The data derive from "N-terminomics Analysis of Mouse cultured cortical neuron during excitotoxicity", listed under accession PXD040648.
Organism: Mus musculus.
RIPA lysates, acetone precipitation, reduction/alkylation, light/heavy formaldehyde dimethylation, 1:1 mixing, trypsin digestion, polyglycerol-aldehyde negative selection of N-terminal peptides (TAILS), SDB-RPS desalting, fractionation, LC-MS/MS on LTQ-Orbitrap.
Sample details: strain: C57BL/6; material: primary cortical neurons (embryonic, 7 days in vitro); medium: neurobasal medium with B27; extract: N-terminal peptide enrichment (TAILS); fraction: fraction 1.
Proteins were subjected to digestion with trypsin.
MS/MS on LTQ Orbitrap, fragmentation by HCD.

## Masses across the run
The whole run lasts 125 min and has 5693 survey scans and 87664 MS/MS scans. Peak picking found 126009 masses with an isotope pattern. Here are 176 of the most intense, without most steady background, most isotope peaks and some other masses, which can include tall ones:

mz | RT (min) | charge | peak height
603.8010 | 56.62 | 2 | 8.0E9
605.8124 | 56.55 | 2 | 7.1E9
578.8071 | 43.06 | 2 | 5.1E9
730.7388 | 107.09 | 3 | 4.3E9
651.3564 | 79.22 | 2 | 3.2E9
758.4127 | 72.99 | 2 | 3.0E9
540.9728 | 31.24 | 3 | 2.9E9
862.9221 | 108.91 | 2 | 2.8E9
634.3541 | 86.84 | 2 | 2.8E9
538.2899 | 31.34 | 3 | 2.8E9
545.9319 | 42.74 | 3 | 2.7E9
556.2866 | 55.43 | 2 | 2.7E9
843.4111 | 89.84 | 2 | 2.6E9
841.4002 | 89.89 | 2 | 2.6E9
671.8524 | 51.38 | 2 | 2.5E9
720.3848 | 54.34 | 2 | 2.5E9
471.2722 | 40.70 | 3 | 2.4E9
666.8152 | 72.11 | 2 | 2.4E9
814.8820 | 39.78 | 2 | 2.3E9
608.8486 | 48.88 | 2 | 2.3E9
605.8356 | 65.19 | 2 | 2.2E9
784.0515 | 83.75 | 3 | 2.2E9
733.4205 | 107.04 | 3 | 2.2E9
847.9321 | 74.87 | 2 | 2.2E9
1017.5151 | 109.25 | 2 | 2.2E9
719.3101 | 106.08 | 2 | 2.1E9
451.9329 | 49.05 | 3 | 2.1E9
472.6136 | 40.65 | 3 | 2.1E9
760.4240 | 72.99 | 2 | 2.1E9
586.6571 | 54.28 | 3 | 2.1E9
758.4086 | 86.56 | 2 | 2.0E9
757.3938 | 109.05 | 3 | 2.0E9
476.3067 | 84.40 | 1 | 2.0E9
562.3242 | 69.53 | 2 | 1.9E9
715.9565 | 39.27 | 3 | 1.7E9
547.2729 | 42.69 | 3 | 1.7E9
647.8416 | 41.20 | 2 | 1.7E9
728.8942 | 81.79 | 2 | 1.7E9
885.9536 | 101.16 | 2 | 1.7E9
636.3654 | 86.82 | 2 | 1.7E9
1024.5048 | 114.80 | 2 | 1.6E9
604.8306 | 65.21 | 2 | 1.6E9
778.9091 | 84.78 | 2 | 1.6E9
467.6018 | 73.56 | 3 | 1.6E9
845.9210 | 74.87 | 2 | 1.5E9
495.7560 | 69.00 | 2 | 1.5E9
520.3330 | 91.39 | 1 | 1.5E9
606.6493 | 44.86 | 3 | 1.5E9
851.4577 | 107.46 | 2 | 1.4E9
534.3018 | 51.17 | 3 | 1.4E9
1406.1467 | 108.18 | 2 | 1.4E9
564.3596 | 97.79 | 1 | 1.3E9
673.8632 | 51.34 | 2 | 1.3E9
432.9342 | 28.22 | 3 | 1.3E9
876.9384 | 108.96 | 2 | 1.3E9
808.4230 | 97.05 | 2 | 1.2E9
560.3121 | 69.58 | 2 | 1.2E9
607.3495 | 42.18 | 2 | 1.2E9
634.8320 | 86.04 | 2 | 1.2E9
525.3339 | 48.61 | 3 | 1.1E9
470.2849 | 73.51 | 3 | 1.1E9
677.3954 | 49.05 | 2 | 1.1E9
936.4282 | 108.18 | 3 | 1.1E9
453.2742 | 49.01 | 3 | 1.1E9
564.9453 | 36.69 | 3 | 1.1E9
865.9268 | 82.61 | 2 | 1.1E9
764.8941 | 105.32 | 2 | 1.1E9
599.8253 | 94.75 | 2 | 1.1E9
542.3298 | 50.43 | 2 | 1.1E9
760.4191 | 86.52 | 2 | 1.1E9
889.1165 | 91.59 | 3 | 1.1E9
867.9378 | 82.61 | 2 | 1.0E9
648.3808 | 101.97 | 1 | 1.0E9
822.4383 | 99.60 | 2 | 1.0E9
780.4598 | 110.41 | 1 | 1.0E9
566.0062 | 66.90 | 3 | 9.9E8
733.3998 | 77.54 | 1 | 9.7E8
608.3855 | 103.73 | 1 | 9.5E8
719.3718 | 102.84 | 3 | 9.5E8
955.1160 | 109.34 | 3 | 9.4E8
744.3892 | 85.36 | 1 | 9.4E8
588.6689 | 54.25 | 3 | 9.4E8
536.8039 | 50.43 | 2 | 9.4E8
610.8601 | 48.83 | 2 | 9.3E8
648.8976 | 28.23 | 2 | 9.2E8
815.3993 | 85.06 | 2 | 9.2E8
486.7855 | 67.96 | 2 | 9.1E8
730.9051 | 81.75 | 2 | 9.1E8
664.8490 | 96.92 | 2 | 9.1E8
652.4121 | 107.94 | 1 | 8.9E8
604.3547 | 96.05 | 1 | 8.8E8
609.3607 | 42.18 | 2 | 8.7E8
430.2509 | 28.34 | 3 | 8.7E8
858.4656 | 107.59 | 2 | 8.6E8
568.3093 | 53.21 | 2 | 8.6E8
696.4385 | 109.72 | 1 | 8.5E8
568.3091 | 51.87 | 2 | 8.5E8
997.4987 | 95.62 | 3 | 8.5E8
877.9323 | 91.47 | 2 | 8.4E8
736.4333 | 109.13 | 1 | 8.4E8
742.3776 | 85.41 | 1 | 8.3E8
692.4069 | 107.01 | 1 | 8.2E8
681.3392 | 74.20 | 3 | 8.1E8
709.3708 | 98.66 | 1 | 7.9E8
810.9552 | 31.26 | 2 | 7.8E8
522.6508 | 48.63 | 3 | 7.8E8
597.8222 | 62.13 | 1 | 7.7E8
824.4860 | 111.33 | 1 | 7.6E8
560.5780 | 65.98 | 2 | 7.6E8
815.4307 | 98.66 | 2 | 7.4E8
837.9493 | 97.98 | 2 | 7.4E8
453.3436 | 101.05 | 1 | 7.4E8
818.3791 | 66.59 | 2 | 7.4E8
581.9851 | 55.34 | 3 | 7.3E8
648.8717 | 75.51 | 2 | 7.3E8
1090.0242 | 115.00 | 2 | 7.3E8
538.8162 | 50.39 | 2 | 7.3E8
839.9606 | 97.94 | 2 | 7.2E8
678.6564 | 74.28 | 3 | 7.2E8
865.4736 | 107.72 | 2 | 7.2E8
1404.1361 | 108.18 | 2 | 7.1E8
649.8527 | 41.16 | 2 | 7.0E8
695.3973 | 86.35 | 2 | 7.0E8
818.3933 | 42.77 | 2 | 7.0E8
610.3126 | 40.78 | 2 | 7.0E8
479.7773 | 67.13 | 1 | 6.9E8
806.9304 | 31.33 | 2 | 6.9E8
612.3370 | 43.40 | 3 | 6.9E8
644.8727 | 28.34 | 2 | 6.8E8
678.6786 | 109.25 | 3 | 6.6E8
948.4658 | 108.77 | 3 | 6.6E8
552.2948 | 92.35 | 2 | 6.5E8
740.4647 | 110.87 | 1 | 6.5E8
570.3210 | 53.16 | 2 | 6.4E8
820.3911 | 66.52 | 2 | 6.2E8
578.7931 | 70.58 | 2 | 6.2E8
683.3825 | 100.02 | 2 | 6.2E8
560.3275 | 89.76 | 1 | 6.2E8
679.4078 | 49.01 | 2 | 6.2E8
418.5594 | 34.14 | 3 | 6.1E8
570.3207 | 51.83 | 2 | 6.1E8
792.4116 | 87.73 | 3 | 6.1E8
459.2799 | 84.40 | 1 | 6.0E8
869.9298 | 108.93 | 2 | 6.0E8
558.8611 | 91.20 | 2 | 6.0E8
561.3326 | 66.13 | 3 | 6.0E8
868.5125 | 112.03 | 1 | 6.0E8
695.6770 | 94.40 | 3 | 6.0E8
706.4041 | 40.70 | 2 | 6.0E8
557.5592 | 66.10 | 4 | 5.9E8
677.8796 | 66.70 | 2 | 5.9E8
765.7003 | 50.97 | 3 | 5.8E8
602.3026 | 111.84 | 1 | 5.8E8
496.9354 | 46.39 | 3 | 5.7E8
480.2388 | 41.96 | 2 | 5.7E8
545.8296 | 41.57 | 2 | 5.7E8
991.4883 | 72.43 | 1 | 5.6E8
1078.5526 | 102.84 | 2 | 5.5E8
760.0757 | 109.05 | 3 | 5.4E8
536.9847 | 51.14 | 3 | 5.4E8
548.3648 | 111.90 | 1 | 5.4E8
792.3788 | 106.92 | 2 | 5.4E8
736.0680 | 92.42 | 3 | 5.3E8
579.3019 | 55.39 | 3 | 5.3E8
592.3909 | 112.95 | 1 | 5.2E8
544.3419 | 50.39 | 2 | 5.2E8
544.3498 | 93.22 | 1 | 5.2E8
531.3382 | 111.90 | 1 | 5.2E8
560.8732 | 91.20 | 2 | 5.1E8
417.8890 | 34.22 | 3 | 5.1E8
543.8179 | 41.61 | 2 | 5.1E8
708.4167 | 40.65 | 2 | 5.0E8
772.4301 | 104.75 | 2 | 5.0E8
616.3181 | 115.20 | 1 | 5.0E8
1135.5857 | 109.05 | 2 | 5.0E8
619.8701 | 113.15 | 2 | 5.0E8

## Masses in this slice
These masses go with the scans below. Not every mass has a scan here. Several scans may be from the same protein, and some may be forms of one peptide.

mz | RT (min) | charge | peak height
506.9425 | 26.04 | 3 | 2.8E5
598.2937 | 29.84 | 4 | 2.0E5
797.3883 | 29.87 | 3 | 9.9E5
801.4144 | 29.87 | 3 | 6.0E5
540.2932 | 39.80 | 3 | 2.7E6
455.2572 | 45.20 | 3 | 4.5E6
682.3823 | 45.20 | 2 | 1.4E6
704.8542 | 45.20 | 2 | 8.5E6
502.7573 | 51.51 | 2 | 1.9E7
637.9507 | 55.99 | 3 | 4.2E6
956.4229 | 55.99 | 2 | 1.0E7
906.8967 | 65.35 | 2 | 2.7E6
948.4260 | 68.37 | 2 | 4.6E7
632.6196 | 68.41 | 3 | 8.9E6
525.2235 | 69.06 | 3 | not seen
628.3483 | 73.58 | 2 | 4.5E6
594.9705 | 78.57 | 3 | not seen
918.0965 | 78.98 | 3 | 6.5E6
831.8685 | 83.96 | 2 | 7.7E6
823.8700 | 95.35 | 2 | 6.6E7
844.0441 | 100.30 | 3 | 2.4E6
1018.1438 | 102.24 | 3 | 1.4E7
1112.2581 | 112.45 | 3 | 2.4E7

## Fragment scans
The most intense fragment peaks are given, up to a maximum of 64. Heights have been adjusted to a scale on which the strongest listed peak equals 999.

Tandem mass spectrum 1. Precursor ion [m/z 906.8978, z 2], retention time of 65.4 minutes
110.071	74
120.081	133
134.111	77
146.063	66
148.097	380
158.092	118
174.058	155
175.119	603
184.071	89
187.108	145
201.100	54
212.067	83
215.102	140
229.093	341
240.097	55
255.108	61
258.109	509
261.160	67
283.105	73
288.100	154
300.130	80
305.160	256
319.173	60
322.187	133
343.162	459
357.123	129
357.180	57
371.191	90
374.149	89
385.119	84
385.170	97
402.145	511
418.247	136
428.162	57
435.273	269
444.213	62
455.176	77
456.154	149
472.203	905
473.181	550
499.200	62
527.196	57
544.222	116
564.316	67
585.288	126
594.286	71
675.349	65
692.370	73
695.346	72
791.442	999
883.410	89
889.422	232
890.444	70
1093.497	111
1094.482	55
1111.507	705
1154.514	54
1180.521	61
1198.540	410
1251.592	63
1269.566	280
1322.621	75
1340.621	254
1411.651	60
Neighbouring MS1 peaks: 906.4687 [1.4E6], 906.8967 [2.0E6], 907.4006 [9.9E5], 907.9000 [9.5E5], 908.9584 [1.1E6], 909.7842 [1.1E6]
Fragment annotation: y_11 at 1111.507; y_1 at 175.119; b_4 at 473.181; b_3 at 402.145; y_12 at 1198.540; internal-NN at 229.093; y_13 at 1269.566; y_14 at 1340.621; b_1 at 174.058; b_2 at 288.100; b_4-NH3 at 456.154; y_1-NH3 at 158.092; b_5 at 544.222; y_11-H2O at 1093.497; a_3 at 374.149; y_9 at 883.410; b_3-NH3 at 385.119; internal-NNA at 300.130; b_4-H2O at 455.176; y_14-H2O at 1322.621; y_6 at 594.286; a_1 at 146.063; y_12-H2O at 1180.521; y_15 at 1411.651; y_3 at 319.173; b_5-NH3 at 527.196; y_11-NH3 at 1094.482; internal-NN-CO at 201.100
Top candidate: [+42.0106]-MNNAAASPMSTTTSSSGR
Estimated confidence: almost certain
Alternative assignments: none

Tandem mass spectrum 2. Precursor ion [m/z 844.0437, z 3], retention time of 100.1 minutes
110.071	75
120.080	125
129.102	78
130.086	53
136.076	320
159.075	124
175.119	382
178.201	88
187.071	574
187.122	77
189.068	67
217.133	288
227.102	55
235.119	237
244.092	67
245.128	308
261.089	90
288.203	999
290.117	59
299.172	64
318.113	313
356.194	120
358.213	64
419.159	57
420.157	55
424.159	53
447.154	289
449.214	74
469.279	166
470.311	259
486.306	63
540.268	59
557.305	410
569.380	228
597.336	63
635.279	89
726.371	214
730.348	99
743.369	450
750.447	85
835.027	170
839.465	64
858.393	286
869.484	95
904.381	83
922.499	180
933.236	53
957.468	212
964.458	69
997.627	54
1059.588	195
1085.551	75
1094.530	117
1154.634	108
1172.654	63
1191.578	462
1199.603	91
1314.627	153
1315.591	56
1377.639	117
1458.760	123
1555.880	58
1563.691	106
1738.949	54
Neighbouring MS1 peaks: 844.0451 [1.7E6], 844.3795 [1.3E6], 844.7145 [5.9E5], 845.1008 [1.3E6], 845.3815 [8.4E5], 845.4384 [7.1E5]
Fragment annotation: no assignments
Top candidate: unidentified

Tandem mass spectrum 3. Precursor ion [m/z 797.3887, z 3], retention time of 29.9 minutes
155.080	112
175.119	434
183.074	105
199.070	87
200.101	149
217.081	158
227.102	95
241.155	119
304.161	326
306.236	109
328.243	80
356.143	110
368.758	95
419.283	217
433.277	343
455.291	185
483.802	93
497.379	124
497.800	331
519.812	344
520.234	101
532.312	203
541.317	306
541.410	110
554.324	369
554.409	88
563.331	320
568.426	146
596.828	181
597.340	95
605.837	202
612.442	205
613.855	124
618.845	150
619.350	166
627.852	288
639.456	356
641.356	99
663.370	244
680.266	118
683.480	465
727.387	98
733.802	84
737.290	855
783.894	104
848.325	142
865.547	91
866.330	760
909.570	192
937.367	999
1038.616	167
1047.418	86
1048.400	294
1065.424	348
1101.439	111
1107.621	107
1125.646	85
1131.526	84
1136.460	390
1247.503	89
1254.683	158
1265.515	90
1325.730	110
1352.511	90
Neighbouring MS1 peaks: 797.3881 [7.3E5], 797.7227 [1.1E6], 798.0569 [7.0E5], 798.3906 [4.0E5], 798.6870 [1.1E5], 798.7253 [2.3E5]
Fragment annotation: y_8 at 937.367; y_6 at 737.290; y_7 at 866.330; b_6 at 683.480; y_1 at 175.119; y_10 at 1136.460; b_10-H2O++ at 554.324; y_9 at 1065.424; b_9++ at 519.812; y_2 at 304.161; b_10++ at 563.331; y_9-NH3 at 1048.400; b_11++ at 627.852; b_12++ at 663.370; b_5 at 612.442; b_8 at 909.570; b_8++ at 455.291; b_9 at 1038.616; b_11-H2O++ isotope at 619.350; internal-ES at 217.081; b_11 at 1254.683; b_11-H2O++ at 618.845; internal-AQ at 200.101; y_7-H2O at 848.325; y_5 at 680.266; b_4 at 541.410; b_12 at 1325.730; internal-PEE at 356.143; y_4 at 520.234; internal-PE at 227.102; y_11 at 1265.515; y_11-H2O at 1247.503; internal-ES-H2O at 199.070; y_9-H2O at 1047.418; b_10 at 1125.646
Top candidate: [+28.0313]-TK[+28.0313]VK[+28.0313]AAPEESEAQAEGC[+57.0215]SEER
Estimated confidence: highly likely
Alternative assignments: none

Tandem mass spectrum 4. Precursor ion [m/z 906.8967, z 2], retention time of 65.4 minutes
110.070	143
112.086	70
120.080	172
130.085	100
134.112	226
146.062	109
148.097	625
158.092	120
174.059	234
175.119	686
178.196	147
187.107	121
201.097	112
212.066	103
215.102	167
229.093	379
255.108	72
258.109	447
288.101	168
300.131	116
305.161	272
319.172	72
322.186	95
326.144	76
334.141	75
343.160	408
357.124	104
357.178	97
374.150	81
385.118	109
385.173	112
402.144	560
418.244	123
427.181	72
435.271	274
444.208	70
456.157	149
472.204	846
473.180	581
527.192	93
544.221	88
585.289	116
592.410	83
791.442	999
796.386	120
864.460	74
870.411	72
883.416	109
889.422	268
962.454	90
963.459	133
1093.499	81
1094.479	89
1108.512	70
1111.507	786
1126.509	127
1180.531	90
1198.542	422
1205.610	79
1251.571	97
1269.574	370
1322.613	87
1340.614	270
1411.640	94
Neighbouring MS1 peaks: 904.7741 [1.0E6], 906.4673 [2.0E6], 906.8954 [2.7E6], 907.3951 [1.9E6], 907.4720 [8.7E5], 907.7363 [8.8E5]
The same precursor as scan 1 and at about the same time. Shared peaks include that scan's y_1, y_3, y_9, y_11, y_12, y_13, y_14 and y_15.
Fragment annotation: y_11 at 1111.507; y_1 at 175.119; b_4 at 473.180; b_3 at 402.144; y_12 at 1198.542; internal-NN at 229.093; y_13 at 1269.574; y_14 at 1340.614; b_1 at 174.059; b_2 at 288.101; b_4-NH3 at 456.157; y_1-NH3 at 158.092; y_8 at 796.386; internal-NNA at 300.131; internal-NN-CO at 201.097; y_9 at 883.416; a_1 at 146.062; b_3-NH3 at 385.118; y_13-H2O at 1251.571; y_15 at 1411.640; b_5-NH3 at 527.192; y_12-H2O at 1180.531; y_11-NH3 at 1094.479; b_5 at 544.221; y_14-H2O at 1322.613; y_11-H2O at 1093.499; a_3 at 374.150; y_3 at 319.172; imm R-NH3 at 112.086
Top candidate: [+42.0106]-MNNAAASPMSTTTSSSGR
Estimated confidence: almost certain
Alternative assignments: none

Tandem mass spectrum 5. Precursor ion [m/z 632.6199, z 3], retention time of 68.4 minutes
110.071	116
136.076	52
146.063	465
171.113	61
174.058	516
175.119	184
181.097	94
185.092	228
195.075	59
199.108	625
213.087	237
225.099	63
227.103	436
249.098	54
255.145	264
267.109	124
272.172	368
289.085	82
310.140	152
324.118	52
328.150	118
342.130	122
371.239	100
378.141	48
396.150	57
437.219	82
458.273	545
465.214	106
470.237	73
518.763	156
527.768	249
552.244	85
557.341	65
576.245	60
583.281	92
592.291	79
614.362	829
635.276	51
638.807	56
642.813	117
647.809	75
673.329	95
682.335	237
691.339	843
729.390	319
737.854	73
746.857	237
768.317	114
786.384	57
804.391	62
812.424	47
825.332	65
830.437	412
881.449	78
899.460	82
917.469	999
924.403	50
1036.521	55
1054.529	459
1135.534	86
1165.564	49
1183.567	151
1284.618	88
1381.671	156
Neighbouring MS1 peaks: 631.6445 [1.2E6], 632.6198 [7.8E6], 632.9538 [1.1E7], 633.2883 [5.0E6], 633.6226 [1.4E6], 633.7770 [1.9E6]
Fragment annotation: y_9 at 917.469; y_13++ at 691.339; y_6 at 614.362; internal-PT at 199.108; y_4 at 458.273; b_1 at 174.058; a_1 at 146.063; y_10 at 1054.529; internal-PE at 227.103; y_8 at 830.437; y_2 at 272.172; y_7 at 729.390; y_2-NH3 at 255.145; y_10++ at 527.768; y_14-H2O++ at 746.857; y_13-H2O++ at 682.335; internal-DP at 213.087; internal-DP-CO at 185.092; y_1 at 175.119; y_13 at 1381.671; y_10-H2O++ at 518.763; internal-EPT-H2O at 310.140; y_11 at 1183.567; internal-EH at 267.109; internal-DPE at 342.130; internal-EPT at 328.150; y_12++ at 642.813; imm H at 110.071; y_3 at 371.239; internal-PT-H2O at 181.097; y_11-H2O++ at 583.281; y_12 at 1284.618; internal-PTEHS at 552.244; y_9-H2O at 899.460; b_2 at 289.085; y_11++ at 592.291; y_5 at 557.341; internal-HS at 225.099; y_15++ at 804.391; internal-PT-CO at 171.113; y_10-H2O at 1036.521; internal-EH-H2O at 249.098; internal-DPE-H2O at 324.118; y_11-H2O at 1165.564; y_8-H2O at 812.424
Top candidate: [+42.0106]-MDPEPTEHSTDGVSVPR
Estimated confidence: almost certain
Alternative assignments: none

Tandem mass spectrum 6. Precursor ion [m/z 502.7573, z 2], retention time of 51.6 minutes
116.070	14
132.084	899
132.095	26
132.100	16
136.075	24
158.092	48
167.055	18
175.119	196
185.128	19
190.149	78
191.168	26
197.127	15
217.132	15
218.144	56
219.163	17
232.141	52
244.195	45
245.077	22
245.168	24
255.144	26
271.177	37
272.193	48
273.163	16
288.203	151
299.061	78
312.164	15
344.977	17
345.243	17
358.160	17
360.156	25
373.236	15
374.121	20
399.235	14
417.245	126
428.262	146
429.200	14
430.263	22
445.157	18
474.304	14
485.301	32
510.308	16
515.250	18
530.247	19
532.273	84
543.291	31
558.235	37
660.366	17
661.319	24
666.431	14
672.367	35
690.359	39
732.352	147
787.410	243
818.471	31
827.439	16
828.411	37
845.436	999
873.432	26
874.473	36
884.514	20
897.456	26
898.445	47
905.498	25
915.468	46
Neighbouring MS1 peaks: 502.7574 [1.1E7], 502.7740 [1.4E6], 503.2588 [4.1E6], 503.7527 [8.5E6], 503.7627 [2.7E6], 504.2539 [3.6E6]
Fragment annotation: y_7 at 845.436; a_1 at 132.084; y_1 at 175.119; y_2 at 288.203; y_6 at 732.352; y_3 at 417.245; y_4 at 532.273; y_1-NH3 at 158.092; y_7-NH3 at 828.411; y_2-NH3 at 271.177; y_5 at 661.319; a_2 at 245.168; internal-ED at 245.077; internal-EDE at 374.121; internal-LA at 185.128; y_4-NH3 at 515.250; internal-AEDE at 445.157; internal-DEL at 358.160; b_2 at 273.163; y_3-H2O at 399.235; internal-LAED at 429.200
Top candidate: [+28.0313]-MLAEDELR
Estimated confidence: highly likely
Alternative assignments: none

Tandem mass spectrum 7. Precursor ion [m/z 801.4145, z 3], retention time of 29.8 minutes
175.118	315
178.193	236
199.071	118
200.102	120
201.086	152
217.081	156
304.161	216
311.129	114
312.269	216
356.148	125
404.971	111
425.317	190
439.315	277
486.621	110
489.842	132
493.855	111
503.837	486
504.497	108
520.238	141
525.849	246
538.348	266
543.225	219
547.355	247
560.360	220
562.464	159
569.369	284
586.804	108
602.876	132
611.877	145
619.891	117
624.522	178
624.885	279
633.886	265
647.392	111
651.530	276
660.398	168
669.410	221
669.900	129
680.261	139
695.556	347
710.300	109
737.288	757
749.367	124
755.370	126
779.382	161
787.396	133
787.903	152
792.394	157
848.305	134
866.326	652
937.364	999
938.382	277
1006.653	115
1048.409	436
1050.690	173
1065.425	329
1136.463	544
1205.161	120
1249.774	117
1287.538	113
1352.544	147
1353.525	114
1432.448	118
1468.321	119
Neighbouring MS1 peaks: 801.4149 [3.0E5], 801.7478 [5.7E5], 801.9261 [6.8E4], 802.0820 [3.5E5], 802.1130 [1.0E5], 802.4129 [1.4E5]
Relative to scan 3, this peptide measures about 12.08 Da heavier. Recurring here: that scan's y_2, y_4, y_5, y_6, y_7, y_8, y_9 and y_10. Shifted by that mass, divided by the ion's charge: that scan's b_5 to 624.522, b_6 to 695.556, b_9 to 1050.690, b_9++ to 525.849, b_10++ to 569.369.
Fragment annotation: y_8 at 937.364; y_6 at 737.288; y_7 at 866.326; y_10 at 1136.463; y_9-NH3 at 1048.409; b_6 at 695.556; y_9 at 1065.425; y_1 at 175.118; b_10++ at 569.369; b_11-H2O++ at 624.885; b_11++ at 633.886; b_9++ at 525.849; b_12++ at 669.410; b_10-H2O++ at 560.360; y_2 at 304.161; b_5 at 624.522; b_9 at 1050.690; b_12-H2O++ at 660.398; internal-ES at 217.081; internal-EA at 201.086; y_12 at 1352.544; y_4 at 520.238; y_5 at 680.261; y_7-H2O at 848.305; internal-AQ at 200.102; internal-ES-H2O at 199.071
Top candidate: [+32.0564]-TK[+32.0564]VK[+32.0564]AAPEESEAQAEGC[+57.0215]SEER
Estimated confidence: highly likely
Alternative assignments: none

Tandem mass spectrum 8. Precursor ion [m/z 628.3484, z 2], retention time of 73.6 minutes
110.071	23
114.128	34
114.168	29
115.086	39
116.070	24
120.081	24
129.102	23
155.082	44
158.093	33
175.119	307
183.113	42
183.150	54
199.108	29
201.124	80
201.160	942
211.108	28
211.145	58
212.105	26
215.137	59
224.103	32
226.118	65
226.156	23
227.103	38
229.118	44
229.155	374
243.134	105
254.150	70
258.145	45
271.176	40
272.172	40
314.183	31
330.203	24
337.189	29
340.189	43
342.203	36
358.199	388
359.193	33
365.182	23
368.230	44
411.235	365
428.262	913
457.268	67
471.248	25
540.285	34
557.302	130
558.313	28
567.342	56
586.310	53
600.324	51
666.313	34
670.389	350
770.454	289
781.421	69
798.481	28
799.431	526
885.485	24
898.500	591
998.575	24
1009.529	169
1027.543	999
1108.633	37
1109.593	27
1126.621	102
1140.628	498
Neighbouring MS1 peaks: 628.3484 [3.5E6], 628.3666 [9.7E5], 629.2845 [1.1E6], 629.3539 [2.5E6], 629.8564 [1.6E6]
Fragment annotation: no assignments
Top candidate: no peptide assigned

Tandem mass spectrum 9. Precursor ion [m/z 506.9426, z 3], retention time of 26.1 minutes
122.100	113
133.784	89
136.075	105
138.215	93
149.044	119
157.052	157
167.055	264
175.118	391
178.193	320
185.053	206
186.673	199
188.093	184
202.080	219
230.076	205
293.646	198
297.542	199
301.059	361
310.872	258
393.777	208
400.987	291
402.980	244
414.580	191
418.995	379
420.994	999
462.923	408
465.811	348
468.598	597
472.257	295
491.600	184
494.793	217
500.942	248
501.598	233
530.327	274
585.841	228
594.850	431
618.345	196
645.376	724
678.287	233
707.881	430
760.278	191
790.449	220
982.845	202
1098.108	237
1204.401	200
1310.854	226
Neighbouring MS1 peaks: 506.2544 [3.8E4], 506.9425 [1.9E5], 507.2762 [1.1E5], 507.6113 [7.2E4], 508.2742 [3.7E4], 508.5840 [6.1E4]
Fragment annotation: y_11++ at 645.376; y_12+++ at 468.598; y_10++ at 594.850; y_1 at 175.118; y_8++ at 465.811; y_9++ at 530.327; p-H2O+++ at 500.942; y_10-H2O++ at 585.841; a_2 at 202.080; b_2 at 230.076; y_6 at 618.345
Top candidate: DNTEEK[+28.0313]K[+28.0313]SGLSVR
Estimated confidence: highly likely
Alternative assignments: none

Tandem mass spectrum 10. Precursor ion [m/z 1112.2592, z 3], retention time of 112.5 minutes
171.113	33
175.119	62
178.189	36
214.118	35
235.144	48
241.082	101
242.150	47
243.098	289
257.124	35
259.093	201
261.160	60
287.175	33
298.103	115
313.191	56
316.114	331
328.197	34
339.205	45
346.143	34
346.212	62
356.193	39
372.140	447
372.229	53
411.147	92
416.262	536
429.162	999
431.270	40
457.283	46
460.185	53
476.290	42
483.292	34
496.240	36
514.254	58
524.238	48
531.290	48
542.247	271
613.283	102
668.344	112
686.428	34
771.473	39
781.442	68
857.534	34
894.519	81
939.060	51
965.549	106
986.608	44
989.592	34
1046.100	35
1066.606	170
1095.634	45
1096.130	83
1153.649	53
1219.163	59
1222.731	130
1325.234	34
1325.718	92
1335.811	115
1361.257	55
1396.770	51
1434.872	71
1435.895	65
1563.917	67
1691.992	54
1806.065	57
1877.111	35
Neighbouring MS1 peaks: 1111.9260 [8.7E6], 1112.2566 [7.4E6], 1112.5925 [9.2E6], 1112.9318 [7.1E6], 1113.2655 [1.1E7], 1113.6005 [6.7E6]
Fragment annotation: y_4 at 416.262; internal-EEG at 316.114; y_10 at 1066.606; y_11 at 1222.731; internal-EEG-H2O at 298.103; y_12 at 1335.811; y_6 at 668.344; y_9 at 965.549; b_26-NH3++ at 1325.718; y_20++ isotope at 1096.130; y_8 at 894.519; y_13 at 1434.872; y_7 at 781.442; y_14 at 1563.917; y_1 at 175.119; y_5-NH3 at 514.254; y_15 at 1691.992; y_5 at 531.290; internal-GIA at 242.150; y_20++ at 1095.634; y_19++ at 1046.100; internal-AAGG at 257.124; internal-GGV at 214.118; b_26-H2O++ at 1325.234
Top candidate: [+28.0313]-AEEGIAAGGVM[+15.9949]DVNTALQEVLK[+28.0313]TALIHDGLAR
Estimated confidence: about even
Alternative assignments: none

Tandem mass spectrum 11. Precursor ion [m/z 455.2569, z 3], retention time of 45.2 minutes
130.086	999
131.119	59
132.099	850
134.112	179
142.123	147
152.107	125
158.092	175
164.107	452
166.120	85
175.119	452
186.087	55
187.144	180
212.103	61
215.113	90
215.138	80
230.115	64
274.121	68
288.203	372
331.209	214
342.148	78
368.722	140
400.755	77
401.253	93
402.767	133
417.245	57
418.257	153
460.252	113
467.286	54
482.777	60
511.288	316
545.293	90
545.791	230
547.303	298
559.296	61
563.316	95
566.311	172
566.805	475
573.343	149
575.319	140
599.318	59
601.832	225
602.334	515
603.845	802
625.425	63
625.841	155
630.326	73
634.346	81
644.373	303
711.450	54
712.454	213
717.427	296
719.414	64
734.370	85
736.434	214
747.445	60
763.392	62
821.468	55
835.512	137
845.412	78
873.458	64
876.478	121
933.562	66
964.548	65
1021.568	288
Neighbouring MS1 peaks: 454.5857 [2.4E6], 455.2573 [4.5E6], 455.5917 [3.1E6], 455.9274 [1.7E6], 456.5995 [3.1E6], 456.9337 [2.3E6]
Fragment annotation: y_9-NH3++ at 566.805; y_1 at 175.119; y_2 at 288.203; y_8++ at 511.288; y_8 at 1021.568; y_5 at 736.434; a_2 at 187.144; y_1-NH3 at 158.092; y_9-H2O++ at 566.311; y_10++ at 625.841; y_6++ at 418.257; y_5++ at 368.722; y_9++ at 575.319; y_6 at 835.512; b_2 at 215.138; y_7 at 964.548; y_5-NH3 at 719.414; y_7++ at 482.777; y_3 at 417.245
Top candidate: LTQGEVYK[+28.0313]ELR
Estimated confidence: highly likely
Alternative assignments: none

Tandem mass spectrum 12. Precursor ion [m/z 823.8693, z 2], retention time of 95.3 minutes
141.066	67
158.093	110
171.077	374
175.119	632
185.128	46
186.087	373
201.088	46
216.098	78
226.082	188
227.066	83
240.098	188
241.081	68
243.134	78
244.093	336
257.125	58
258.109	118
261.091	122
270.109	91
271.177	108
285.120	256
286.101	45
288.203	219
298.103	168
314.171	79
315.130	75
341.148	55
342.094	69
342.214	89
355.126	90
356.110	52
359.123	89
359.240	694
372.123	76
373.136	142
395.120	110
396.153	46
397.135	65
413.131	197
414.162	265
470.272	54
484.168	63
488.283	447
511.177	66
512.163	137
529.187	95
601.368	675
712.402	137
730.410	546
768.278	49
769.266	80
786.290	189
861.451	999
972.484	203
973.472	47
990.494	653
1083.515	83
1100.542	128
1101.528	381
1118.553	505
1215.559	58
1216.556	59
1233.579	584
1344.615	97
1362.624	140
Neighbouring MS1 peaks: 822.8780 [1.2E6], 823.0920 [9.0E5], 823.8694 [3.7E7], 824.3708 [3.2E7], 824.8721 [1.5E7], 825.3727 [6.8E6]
Fragment annotation: y_7 at 861.451; y_3 at 359.240; y_5 at 601.368; y_8 at 990.494; y_1 at 175.119; y_10 at 1233.579; y_6 at 730.410; y_9 at 1118.553; y_4 at 488.283; y_9-NH3 at 1101.528; b_2 at 171.077; internal-AN at 186.087; internal-NE at 244.093; b_4 at 414.162; b_3 at 285.120; y_2 at 288.203; y_8-H2O at 972.484; b_7 at 786.290; internal-QE-H2O at 240.098; internal-NE-H2O at 226.082; internal-EDQ at 373.136; y_11 at 1362.624; b_5-NH3 at 512.163; y_6-H2O at 712.402; y_9-H2O at 1100.542; internal-EM at 261.091; internal-QE at 258.109; y_1-NH3 at 158.093; y_2-NH3 at 271.177; y_11-H2O at 1344.615; b_5 at 529.187; internal-EDQ-H2O at 355.126; internal-NED at 359.123; y_3-NH3 at 342.214; b_7-NH3 at 769.266; internal-LEA at 314.171; internal-NE-CO at 216.098; internal-EL at 243.134; internal-ANE at 315.130; b_5-H2O at 511.177; b_4-NH3 at 397.135; y_10-NH3 at 1216.556; a_3 at 257.125; y_10-H2O at 1215.559; y_4-H2O at 470.272; b_7-H2O at 768.278; y_8-NH3 at 973.472; internal-AL at 185.128; internal-EA at 201.088; b_4-H2O at 396.153
Top candidate: [+42.0106]-GANEDQEMELEALR
Estimated confidence: almost certain
Alternative assignments: none

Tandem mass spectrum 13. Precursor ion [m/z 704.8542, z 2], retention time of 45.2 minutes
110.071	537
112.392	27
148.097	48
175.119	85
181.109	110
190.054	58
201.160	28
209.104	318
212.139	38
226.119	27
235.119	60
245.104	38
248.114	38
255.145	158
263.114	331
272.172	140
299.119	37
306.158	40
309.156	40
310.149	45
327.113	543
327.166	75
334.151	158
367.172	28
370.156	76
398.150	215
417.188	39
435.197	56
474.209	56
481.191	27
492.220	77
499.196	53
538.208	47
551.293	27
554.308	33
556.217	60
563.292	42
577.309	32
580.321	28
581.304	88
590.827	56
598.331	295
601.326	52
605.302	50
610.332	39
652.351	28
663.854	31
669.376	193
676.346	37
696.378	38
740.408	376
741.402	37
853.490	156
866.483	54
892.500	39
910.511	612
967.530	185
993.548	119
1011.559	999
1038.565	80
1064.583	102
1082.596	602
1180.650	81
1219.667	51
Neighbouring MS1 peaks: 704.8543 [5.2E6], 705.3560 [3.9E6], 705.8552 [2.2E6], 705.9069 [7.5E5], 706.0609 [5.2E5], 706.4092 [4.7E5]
Fragment annotation: y_11 at 1011.559; y_10 at 910.511; y_12 at 1082.596; b_2 at 327.113; imm H at 110.071; y_8 at 740.408; b_2-CH4SO at 263.114; internal-HA at 209.104; y_6 at 598.331; b_3 at 398.150; b_3-CH4SO at 334.151; y_2-NH3 at 255.145; y_9 at 853.490; y_2 at 272.172; y_11-H2O at 993.548; internal-HA-CO at 181.109; y_12-H2O at 1064.583; y_6-NH3 at 581.304; y_1 at 175.119; b_5-CH4SO at 492.220; a_3 at 370.156; internal-PAGT at 327.166; b_5 at 556.217; b_1 at 190.054; b_4-CH4SO at 435.197; b_4 at 499.196; y_13-H2O++ at 601.326; y_13 at 1219.667; b_6-CH4SO at 605.302; b_5-H2O at 538.208; internal-HAT at 310.149; y_10-H2O at 892.500; y_13++ at 610.332; a_2 at 299.119; b_7-CH4SO at 676.346; internal-HATG at 367.172; y_6-H2O at 580.321; internal-PAG at 226.119; b_4-H2O at 481.191
Top candidate: [+42.0106]-M[+15.9949]HATGLAAPAGTPR
Estimated confidence: almost certain
Alternative assignments: none

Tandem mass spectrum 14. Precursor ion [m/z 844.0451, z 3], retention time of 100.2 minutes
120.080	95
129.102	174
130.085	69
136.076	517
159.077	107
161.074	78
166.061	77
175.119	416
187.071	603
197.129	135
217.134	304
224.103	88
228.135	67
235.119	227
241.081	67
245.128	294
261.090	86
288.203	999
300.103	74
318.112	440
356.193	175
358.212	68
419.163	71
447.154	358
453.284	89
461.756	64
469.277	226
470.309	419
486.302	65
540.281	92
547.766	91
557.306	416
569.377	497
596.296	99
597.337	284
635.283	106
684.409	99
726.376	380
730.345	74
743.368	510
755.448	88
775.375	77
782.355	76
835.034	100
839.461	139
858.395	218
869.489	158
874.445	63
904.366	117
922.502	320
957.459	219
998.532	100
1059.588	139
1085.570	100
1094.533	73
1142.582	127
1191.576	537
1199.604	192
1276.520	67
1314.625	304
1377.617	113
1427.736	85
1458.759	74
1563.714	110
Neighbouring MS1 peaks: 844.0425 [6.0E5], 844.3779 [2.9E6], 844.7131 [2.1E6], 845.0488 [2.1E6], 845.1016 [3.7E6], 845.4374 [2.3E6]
Fragment annotation: no assignments
Top candidate: none found

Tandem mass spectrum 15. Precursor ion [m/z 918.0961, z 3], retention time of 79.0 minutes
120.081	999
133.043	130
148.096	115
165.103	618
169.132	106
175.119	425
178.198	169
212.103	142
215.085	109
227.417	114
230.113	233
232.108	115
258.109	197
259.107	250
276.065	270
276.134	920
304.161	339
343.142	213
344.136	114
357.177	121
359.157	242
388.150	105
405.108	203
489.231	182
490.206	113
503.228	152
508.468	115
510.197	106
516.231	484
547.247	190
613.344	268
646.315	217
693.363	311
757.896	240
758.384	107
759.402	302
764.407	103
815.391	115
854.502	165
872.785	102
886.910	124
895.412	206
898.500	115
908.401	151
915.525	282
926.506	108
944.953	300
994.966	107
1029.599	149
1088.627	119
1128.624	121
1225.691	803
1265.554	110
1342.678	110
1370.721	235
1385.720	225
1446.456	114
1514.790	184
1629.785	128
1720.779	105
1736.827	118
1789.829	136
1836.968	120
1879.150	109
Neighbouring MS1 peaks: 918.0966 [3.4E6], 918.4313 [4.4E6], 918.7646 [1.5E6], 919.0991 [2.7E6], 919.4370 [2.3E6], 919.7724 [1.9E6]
Fragment annotation: imm F at 120.081; b_2 at 276.134; y_10 at 1225.691; y_1 at 175.119; y_2 at 304.161; y_11++ at 693.363; y_6 at 759.402; y_15++ at 944.953; y_7 at 915.525; internal-C[+57.0215]D at 276.065; y_10++ at 613.344; b_2-NH3 at 259.107; internal-TQE at 359.157; internal-TQ at 230.113; y_11 at 1385.720; y_5 at 646.315; y_14++ at 895.412; internal-C[+57.0215]DE at 405.108; internal-QE at 258.109; y_4 at 547.247; internal-PN at 212.103; y_14 at 1789.829; imm C(cam) at 133.043; y_13 at 1629.785; y_14-NH3++ at 886.910; internal-QEV at 357.177; y_9 at 1128.624; y_13++ at 815.391; y_7-NH3 at 898.500; b_4-H2O at 490.206
Top candidate: FQMTQEVVC[+57.0215]DEC[+57.0215]PNVK[+28.0313]LVNEER
Estimated confidence: highly likely
Alternative assignments: none

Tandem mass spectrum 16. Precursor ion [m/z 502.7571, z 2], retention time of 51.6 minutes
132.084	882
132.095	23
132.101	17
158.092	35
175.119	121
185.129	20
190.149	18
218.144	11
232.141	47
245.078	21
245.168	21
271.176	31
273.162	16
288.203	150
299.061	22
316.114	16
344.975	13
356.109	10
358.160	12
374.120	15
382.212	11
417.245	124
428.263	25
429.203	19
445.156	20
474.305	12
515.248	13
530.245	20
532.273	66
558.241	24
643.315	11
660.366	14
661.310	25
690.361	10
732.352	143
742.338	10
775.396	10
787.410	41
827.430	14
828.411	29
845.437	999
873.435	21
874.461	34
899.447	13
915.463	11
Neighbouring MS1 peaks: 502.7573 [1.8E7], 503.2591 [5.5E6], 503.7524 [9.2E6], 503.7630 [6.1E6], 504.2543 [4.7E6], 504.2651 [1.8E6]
The same precursor as scan 6 and at about the same time. Recurring here: scan 6's b_2, y_1, y_2, y_3, y_4, y_5, y_6 and y_7.
Fragment annotation: y_7 at 845.437; a_1 at 132.084; y_2 at 288.203; y_6 at 732.352; y_3 at 417.245; y_1 at 175.119; y_4 at 532.273; y_1-NH3 at 158.092; y_2-NH3 at 271.176; y_7-NH3 at 828.411; y_5 at 661.310; a_2 at 245.168; internal-ED at 245.078; internal-LA at 185.129; internal-AEDE at 445.156; b_2 at 273.162; internal-AED at 316.114; internal-EDE at 374.120; y_7-H2O at 827.430; y_4-NH3 at 515.248; internal-DEL at 358.160; internal-EDE-H2O at 356.109
Top candidate: [+28.0313]-MLAEDELR
Estimated confidence: highly likely
Alternative assignments: none

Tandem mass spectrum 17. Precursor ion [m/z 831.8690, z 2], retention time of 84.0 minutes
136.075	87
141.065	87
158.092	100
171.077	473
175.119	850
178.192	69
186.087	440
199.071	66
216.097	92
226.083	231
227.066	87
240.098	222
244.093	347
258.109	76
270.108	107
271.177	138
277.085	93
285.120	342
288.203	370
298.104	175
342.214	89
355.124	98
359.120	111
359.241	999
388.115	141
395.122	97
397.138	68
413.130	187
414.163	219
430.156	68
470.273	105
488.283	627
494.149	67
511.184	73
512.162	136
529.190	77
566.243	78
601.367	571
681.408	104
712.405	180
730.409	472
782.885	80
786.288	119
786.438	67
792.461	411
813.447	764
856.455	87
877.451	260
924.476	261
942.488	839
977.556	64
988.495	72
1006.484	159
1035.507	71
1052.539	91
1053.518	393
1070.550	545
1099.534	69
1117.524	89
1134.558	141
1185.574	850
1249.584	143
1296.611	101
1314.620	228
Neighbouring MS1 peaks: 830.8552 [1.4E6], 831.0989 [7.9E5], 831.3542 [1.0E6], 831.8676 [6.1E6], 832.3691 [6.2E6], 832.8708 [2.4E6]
Relative to scan 12, this peptide measures about 16.00 Da heavier. The peaks in common include that scan's b_5, b_7, y_1, y_2, y_3, y_4, y_5 and y_6. Shifted by that mass: that scan's y_7 to 877.451, y_8 to 1006.484, y_9 to 1134.558, y_10 to 1249.584.
Fragment annotation: y_3 at 359.241; y_10-CH4SO at 1185.574; y_1 at 175.119; y_8-CH4SO at 942.488; y_7-CH4SO at 813.447; y_4 at 488.283; y_5 at 601.367; y_9-CH4SO at 1070.550; b_2 at 171.077; y_6 at 730.409; internal-AN at 186.087; y_2 at 288.203; internal-NE at 244.093; b_3 at 285.120; y_7 at 877.451; internal-NE-H2O at 226.083; y_11-CH4SO at 1314.620; internal-QE-H2O at 240.098; b_4 at 414.163; y_6-H2O at 712.405; y_8 at 1006.484; y_10 at 1249.584; y_9 at 1134.558; y_2-NH3 at 271.177; b_5-NH3 at 512.162; b_7 at 786.288; internal-NED at 359.120; y_4-H2O at 470.273; y_1-NH3 at 158.092; internal-EM[+15.9949] at 277.085; internal-NE-CO at 216.097; y_9-NH3 at 1117.524; y_3-NH3 at 342.214; b_5 at 529.190; internal-QE at 258.109; b_5-H2O at 511.184; b_4-NH3 at 397.138; internal-ANED at 430.156
Top candidate: [+42.0106]-GANEDQEM[+15.9949]ELEALR
Estimated confidence: almost certain
Alternative assignments: none

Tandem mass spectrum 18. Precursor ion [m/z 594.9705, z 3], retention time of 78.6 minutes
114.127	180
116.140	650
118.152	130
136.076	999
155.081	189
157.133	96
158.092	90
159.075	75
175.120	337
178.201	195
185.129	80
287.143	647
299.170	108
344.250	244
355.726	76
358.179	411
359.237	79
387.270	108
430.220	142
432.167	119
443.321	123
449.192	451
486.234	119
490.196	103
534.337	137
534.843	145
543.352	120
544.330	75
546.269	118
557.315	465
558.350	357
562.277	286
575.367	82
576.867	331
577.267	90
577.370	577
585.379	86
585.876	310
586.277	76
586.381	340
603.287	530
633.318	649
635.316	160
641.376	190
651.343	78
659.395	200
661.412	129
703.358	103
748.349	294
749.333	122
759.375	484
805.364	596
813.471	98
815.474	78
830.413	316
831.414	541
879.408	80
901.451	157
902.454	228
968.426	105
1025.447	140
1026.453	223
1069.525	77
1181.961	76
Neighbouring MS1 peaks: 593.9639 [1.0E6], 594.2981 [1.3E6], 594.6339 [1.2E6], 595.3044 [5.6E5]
Fragment annotation: imm Y at 136.076; y_5 at 633.318; y_7 at 805.364; y_3 at 449.192; y_1 at 175.120; y_6 at 748.349; y_4 at 562.277; y_9 at 1025.447; a_1 at 118.152; b_6 at 661.412; y_3-NH3 at 432.167; internal-AIN at 299.170; y_8 at 968.426; internal-PGYGD at 490.196; y_1-NH3 at 158.092; b_8 at 815.474
Top candidate: [+32.0564]-LTVVDTPGYGDAINC[+57.0215]R
Estimated confidence: highly likely
Alternative assignments: none

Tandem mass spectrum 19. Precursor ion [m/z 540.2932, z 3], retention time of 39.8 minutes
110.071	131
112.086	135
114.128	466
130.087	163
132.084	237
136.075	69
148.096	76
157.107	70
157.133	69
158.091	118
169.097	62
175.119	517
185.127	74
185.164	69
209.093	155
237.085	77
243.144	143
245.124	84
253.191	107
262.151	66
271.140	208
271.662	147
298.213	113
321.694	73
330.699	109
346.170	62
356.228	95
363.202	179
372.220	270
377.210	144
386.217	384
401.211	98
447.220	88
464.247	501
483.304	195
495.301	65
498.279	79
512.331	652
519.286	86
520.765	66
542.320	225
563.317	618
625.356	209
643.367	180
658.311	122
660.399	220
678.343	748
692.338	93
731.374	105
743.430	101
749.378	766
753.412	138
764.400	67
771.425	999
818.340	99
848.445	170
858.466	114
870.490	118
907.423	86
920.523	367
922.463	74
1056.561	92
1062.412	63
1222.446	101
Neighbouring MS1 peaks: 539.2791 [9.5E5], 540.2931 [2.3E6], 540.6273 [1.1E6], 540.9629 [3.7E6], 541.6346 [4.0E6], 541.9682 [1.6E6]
Fragment annotation: b_6 at 771.425; y_7 at 749.378; y_6 at 678.343; y_5 at 563.317; y_1 at 175.119; y_4 at 464.247; a_1 at 114.128; b_6++ at 386.217; b_4 at 542.320; b_5-H2O at 625.356; b_5 at 643.367; y_3 at 363.202; y_8 at 848.445; b_4++ at 271.662; b_6-H2O++ at 377.210; b_6-H2O at 753.412; imm R-NH3 at 112.086; y_1-NH3 at 158.091; b_7 at 870.490; y_7-H2O at 731.374; a_6 at 743.430; b_9 at 1056.561; y_4-NH3 at 447.220; y_2-NH3 at 245.124; y_1-H2O at 157.107; y_2 at 262.151; y_3-NH3 at 346.170
Top candidate: [+28.0313]-LK[+28.0313]EDTQVADVTTSR
Estimated confidence: highly likely
Alternative assignments: none

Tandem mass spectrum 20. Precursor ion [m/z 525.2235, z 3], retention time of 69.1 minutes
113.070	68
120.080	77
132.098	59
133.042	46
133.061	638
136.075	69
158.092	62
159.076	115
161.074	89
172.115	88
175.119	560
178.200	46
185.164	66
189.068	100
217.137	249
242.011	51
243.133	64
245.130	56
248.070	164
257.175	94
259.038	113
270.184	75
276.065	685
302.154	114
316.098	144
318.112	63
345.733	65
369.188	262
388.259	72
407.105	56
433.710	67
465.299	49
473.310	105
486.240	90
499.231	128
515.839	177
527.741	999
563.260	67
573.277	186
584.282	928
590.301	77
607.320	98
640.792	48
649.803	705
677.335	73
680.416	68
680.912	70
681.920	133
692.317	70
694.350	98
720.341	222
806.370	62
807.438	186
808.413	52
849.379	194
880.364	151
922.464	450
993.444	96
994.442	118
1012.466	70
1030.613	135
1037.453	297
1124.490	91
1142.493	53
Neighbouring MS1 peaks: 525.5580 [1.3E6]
Fragment annotation: y_9++ at 527.741; y_10++ at 584.282; y_11++ at 649.803; b_2 at 276.065; y_1 at 175.119; y_9-NH3 at 1037.453; y_6++ at 369.188; internal-ML-CO at 217.137; y_6-NH3 at 720.341; y_7-NH3 at 849.379; y_5-NH3 at 573.277; a_2 at 248.070; y_8++ at 499.231; internal-MLG at 302.154; internal-GM at 189.068; y_4-NH3 at 486.240; internal-GM-CO at 161.074; y_5 at 590.301; imm F at 120.080; y_7++ at 433.710; y_4-H2O++ at 243.133; internal-GME at 318.112; y_1-NH3 at 158.092; b_3 at 407.105; internal-ML at 245.130; y_11-H2O++ at 640.792; imm C(cam) at 133.042
Top candidate: DC[+57.0215]MLGMEFSGRDR
Estimated confidence: almost certain
Alternative assignments: none

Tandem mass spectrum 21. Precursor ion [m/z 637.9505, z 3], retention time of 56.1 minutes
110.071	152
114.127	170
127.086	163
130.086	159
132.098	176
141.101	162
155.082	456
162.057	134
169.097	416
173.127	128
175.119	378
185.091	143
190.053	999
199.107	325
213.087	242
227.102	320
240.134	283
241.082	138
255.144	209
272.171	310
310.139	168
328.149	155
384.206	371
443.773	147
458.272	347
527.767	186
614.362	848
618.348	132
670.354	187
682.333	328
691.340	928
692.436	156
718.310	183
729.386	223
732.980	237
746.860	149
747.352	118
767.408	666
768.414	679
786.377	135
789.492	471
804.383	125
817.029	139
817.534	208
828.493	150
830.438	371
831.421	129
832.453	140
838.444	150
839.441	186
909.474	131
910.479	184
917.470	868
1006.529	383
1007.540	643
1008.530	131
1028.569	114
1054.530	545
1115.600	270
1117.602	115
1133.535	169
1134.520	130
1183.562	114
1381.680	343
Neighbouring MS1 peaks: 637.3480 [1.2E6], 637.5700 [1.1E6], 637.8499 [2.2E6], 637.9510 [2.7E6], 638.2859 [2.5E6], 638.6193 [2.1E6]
Relative to scan 5, the neutral mass is about 15.99 Da heavier. The peaks in common include that scan's y_8, y_9, y_10, y_10++, y_11, y_13, y_13++ and y_15++. Shifted by that mass: scan 5's b_1 to 190.053.
Fragment annotation: b_1 at 190.053; y_13++ at 691.340; y_9 at 917.470; y_6 at 614.362; y_10 at 1054.530; y_1 at 175.119; y_8 at 830.438; y_4 at 458.272; y_13 at 1381.680; y_13-H2O++ at 682.333; internal-PT at 199.107; internal-PE at 227.102; y_2 at 272.171; internal-DP at 213.087; y_7 at 729.386; y_2-NH3 at 255.144; y_10++ at 527.767; internal-EPT-H2O at 310.139; internal-EPT at 328.149; imm H at 110.071; y_14-H2O++ at 746.860; internal-DP-CO at 185.091; b_2-CH4SO at 241.082; a_1 at 162.057; y_15++ at 804.383; y_14-NH3++ at 747.352; y_11 at 1183.562
Top candidate: [+42.0106]-M[+15.9949]DPEPTEHSTDGVSVPR
Estimated confidence: almost certain
Alternative assignments: none
Likely co-fragmented peptide: GPLPAAPPTAPER (2+), giving b_2 at 155.082; y_6 at 670.354; y_7 at 767.408; y_8 at 838.444; y_9 at 909.474; y_10 at 1006.529

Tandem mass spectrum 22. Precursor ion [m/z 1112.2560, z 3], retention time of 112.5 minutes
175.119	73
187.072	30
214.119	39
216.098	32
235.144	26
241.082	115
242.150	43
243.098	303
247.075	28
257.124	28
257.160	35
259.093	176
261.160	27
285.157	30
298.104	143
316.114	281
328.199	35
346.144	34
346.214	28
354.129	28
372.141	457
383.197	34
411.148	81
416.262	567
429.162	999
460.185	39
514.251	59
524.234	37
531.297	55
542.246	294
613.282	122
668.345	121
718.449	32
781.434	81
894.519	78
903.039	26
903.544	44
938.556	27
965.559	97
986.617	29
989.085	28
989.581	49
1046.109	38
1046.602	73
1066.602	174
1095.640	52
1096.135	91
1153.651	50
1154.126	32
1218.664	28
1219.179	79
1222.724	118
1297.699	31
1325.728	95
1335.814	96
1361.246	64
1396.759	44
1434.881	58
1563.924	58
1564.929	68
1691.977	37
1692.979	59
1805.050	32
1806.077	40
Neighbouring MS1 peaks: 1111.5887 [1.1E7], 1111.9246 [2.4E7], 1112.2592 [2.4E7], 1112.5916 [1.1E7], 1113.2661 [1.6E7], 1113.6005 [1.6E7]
Fragment annotation: y_4 at 416.262; internal-EEG at 316.114; y_10 at 1066.602; internal-EEG-H2O at 298.104; y_6 at 668.345; y_11 at 1222.724; y_9 at 965.559; y_12 at 1335.814; y_20++ isotope at 1096.135; y_7 at 781.434; y_8 at 894.519; y_19++ isotope at 1046.602; y_1 at 175.119; y_14 isotope at 1564.929; y_15 isotope at 1692.979; y_13 at 1434.881; y_14 at 1563.924; y_20++ at 1095.640; y_18++ isotope at 989.581; y_16++ isotope at 903.544; internal-GIA at 242.150; internal-GGV at 214.119; y_19++ at 1046.109; y_15 at 1691.977; y_16 at 1805.050; internal-AGGV at 285.157; internal-AAGG at 257.124; y_18++ at 989.085; y_17++ at 938.556; y_16++ at 903.039
Top candidate: [+28.0313]-AEEGIAAGGVM[+15.9949]DVNTALQEVLK[+28.0313]TALIHDGLAR
Estimated confidence: highly likely
Alternative assignments: none

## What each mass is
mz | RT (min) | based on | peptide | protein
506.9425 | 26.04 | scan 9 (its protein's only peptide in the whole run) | DNTEEK[+28.0313]K[+28.0313]SGLSVR | Wbp11 (rests on one peptide)
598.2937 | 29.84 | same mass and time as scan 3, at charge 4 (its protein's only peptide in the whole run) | [+28.0313]-TK[+28.0313]VK[+28.0313]AAPEESEAQAEGC[+57.0215]SEER | Nhp2 (rests on one peptide)
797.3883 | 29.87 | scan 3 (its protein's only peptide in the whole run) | [+28.0313]-TK[+28.0313]VK[+28.0313]AAPEESEAQAEGC[+57.0215]SEER | Nhp2 (rests on one peptide)
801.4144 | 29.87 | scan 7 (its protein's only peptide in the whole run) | [+32.0564]-TK[+32.0564]VK[+32.0564]AAPEESEAQAEGC[+57.0215]SEER | Nhp2 (rests on one peptide)
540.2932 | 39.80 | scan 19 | [+28.0313]-LK[+28.0313]EDTQVADVTTSR | Fasn
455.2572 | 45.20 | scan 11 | LTQGEVYK[+28.0313]ELR | Fasn
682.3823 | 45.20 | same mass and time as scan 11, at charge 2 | LTQGEVYK[+28.0313]ELR | Fasn
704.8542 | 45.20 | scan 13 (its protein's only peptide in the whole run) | [+42.0106]-M[+15.9949]HATGLAAPAGTPR | Yif1b (rests on one peptide)
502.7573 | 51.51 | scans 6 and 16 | [+28.0313]-MLAEDELR | Arf1 (or a close relative)
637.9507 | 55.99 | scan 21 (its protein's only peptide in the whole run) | [+42.0106]-M[+15.9949]DPEPTEHSTDGVSVPR | Slc3a2 (rests on one peptide)
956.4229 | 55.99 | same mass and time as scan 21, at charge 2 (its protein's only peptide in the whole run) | [+42.0106]-M[+15.9949]DPEPTEHSTDGVSVPR | Slc3a2 (rests on one peptide)
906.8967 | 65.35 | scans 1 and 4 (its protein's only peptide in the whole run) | [+42.0106]-MNNAAASPMSTTTSSSGR | Supt3 (rests on one peptide)
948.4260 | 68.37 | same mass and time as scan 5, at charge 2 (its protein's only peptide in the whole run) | [+42.0106]-MDPEPTEHSTDGVSVPR | Slc3a2 (rests on one peptide)
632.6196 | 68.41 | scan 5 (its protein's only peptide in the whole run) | [+42.0106]-MDPEPTEHSTDGVSVPR | Slc3a2 (rests on one peptide)
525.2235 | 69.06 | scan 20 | DC[+57.0215]MLGMEFSGRDR | Fasn
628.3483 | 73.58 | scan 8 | unlabelled | -
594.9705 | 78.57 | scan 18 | [+32.0564]-LTVVDTPGYGDAINC[+57.0215]R | Septin2
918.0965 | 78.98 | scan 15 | FQMTQEVVC[+57.0215]DEC[+57.0215]PNVK[+28.0313]LVNEER | Dnajb11
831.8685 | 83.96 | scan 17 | [+42.0106]-GANEDQEM[+15.9949]ELEALR | Rwdd4
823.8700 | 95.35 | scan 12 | [+42.0106]-GANEDQEMELEALR | Rwdd4
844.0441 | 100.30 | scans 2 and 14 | unlabelled | -
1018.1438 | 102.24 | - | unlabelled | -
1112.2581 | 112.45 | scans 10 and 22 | [+28.0313]-AEEGIAAGGVM[+15.9949]DVNTALQEVLK[+28.0313]TALIHDGLAR | Rps12

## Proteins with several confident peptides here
- Scans 11, 19 and 20: 3 peptides of Fatty acid synthase (Fasn, P19096). These scans cover residues 986-996, 1070-1083 and 1589-1601 of its 2504 residues.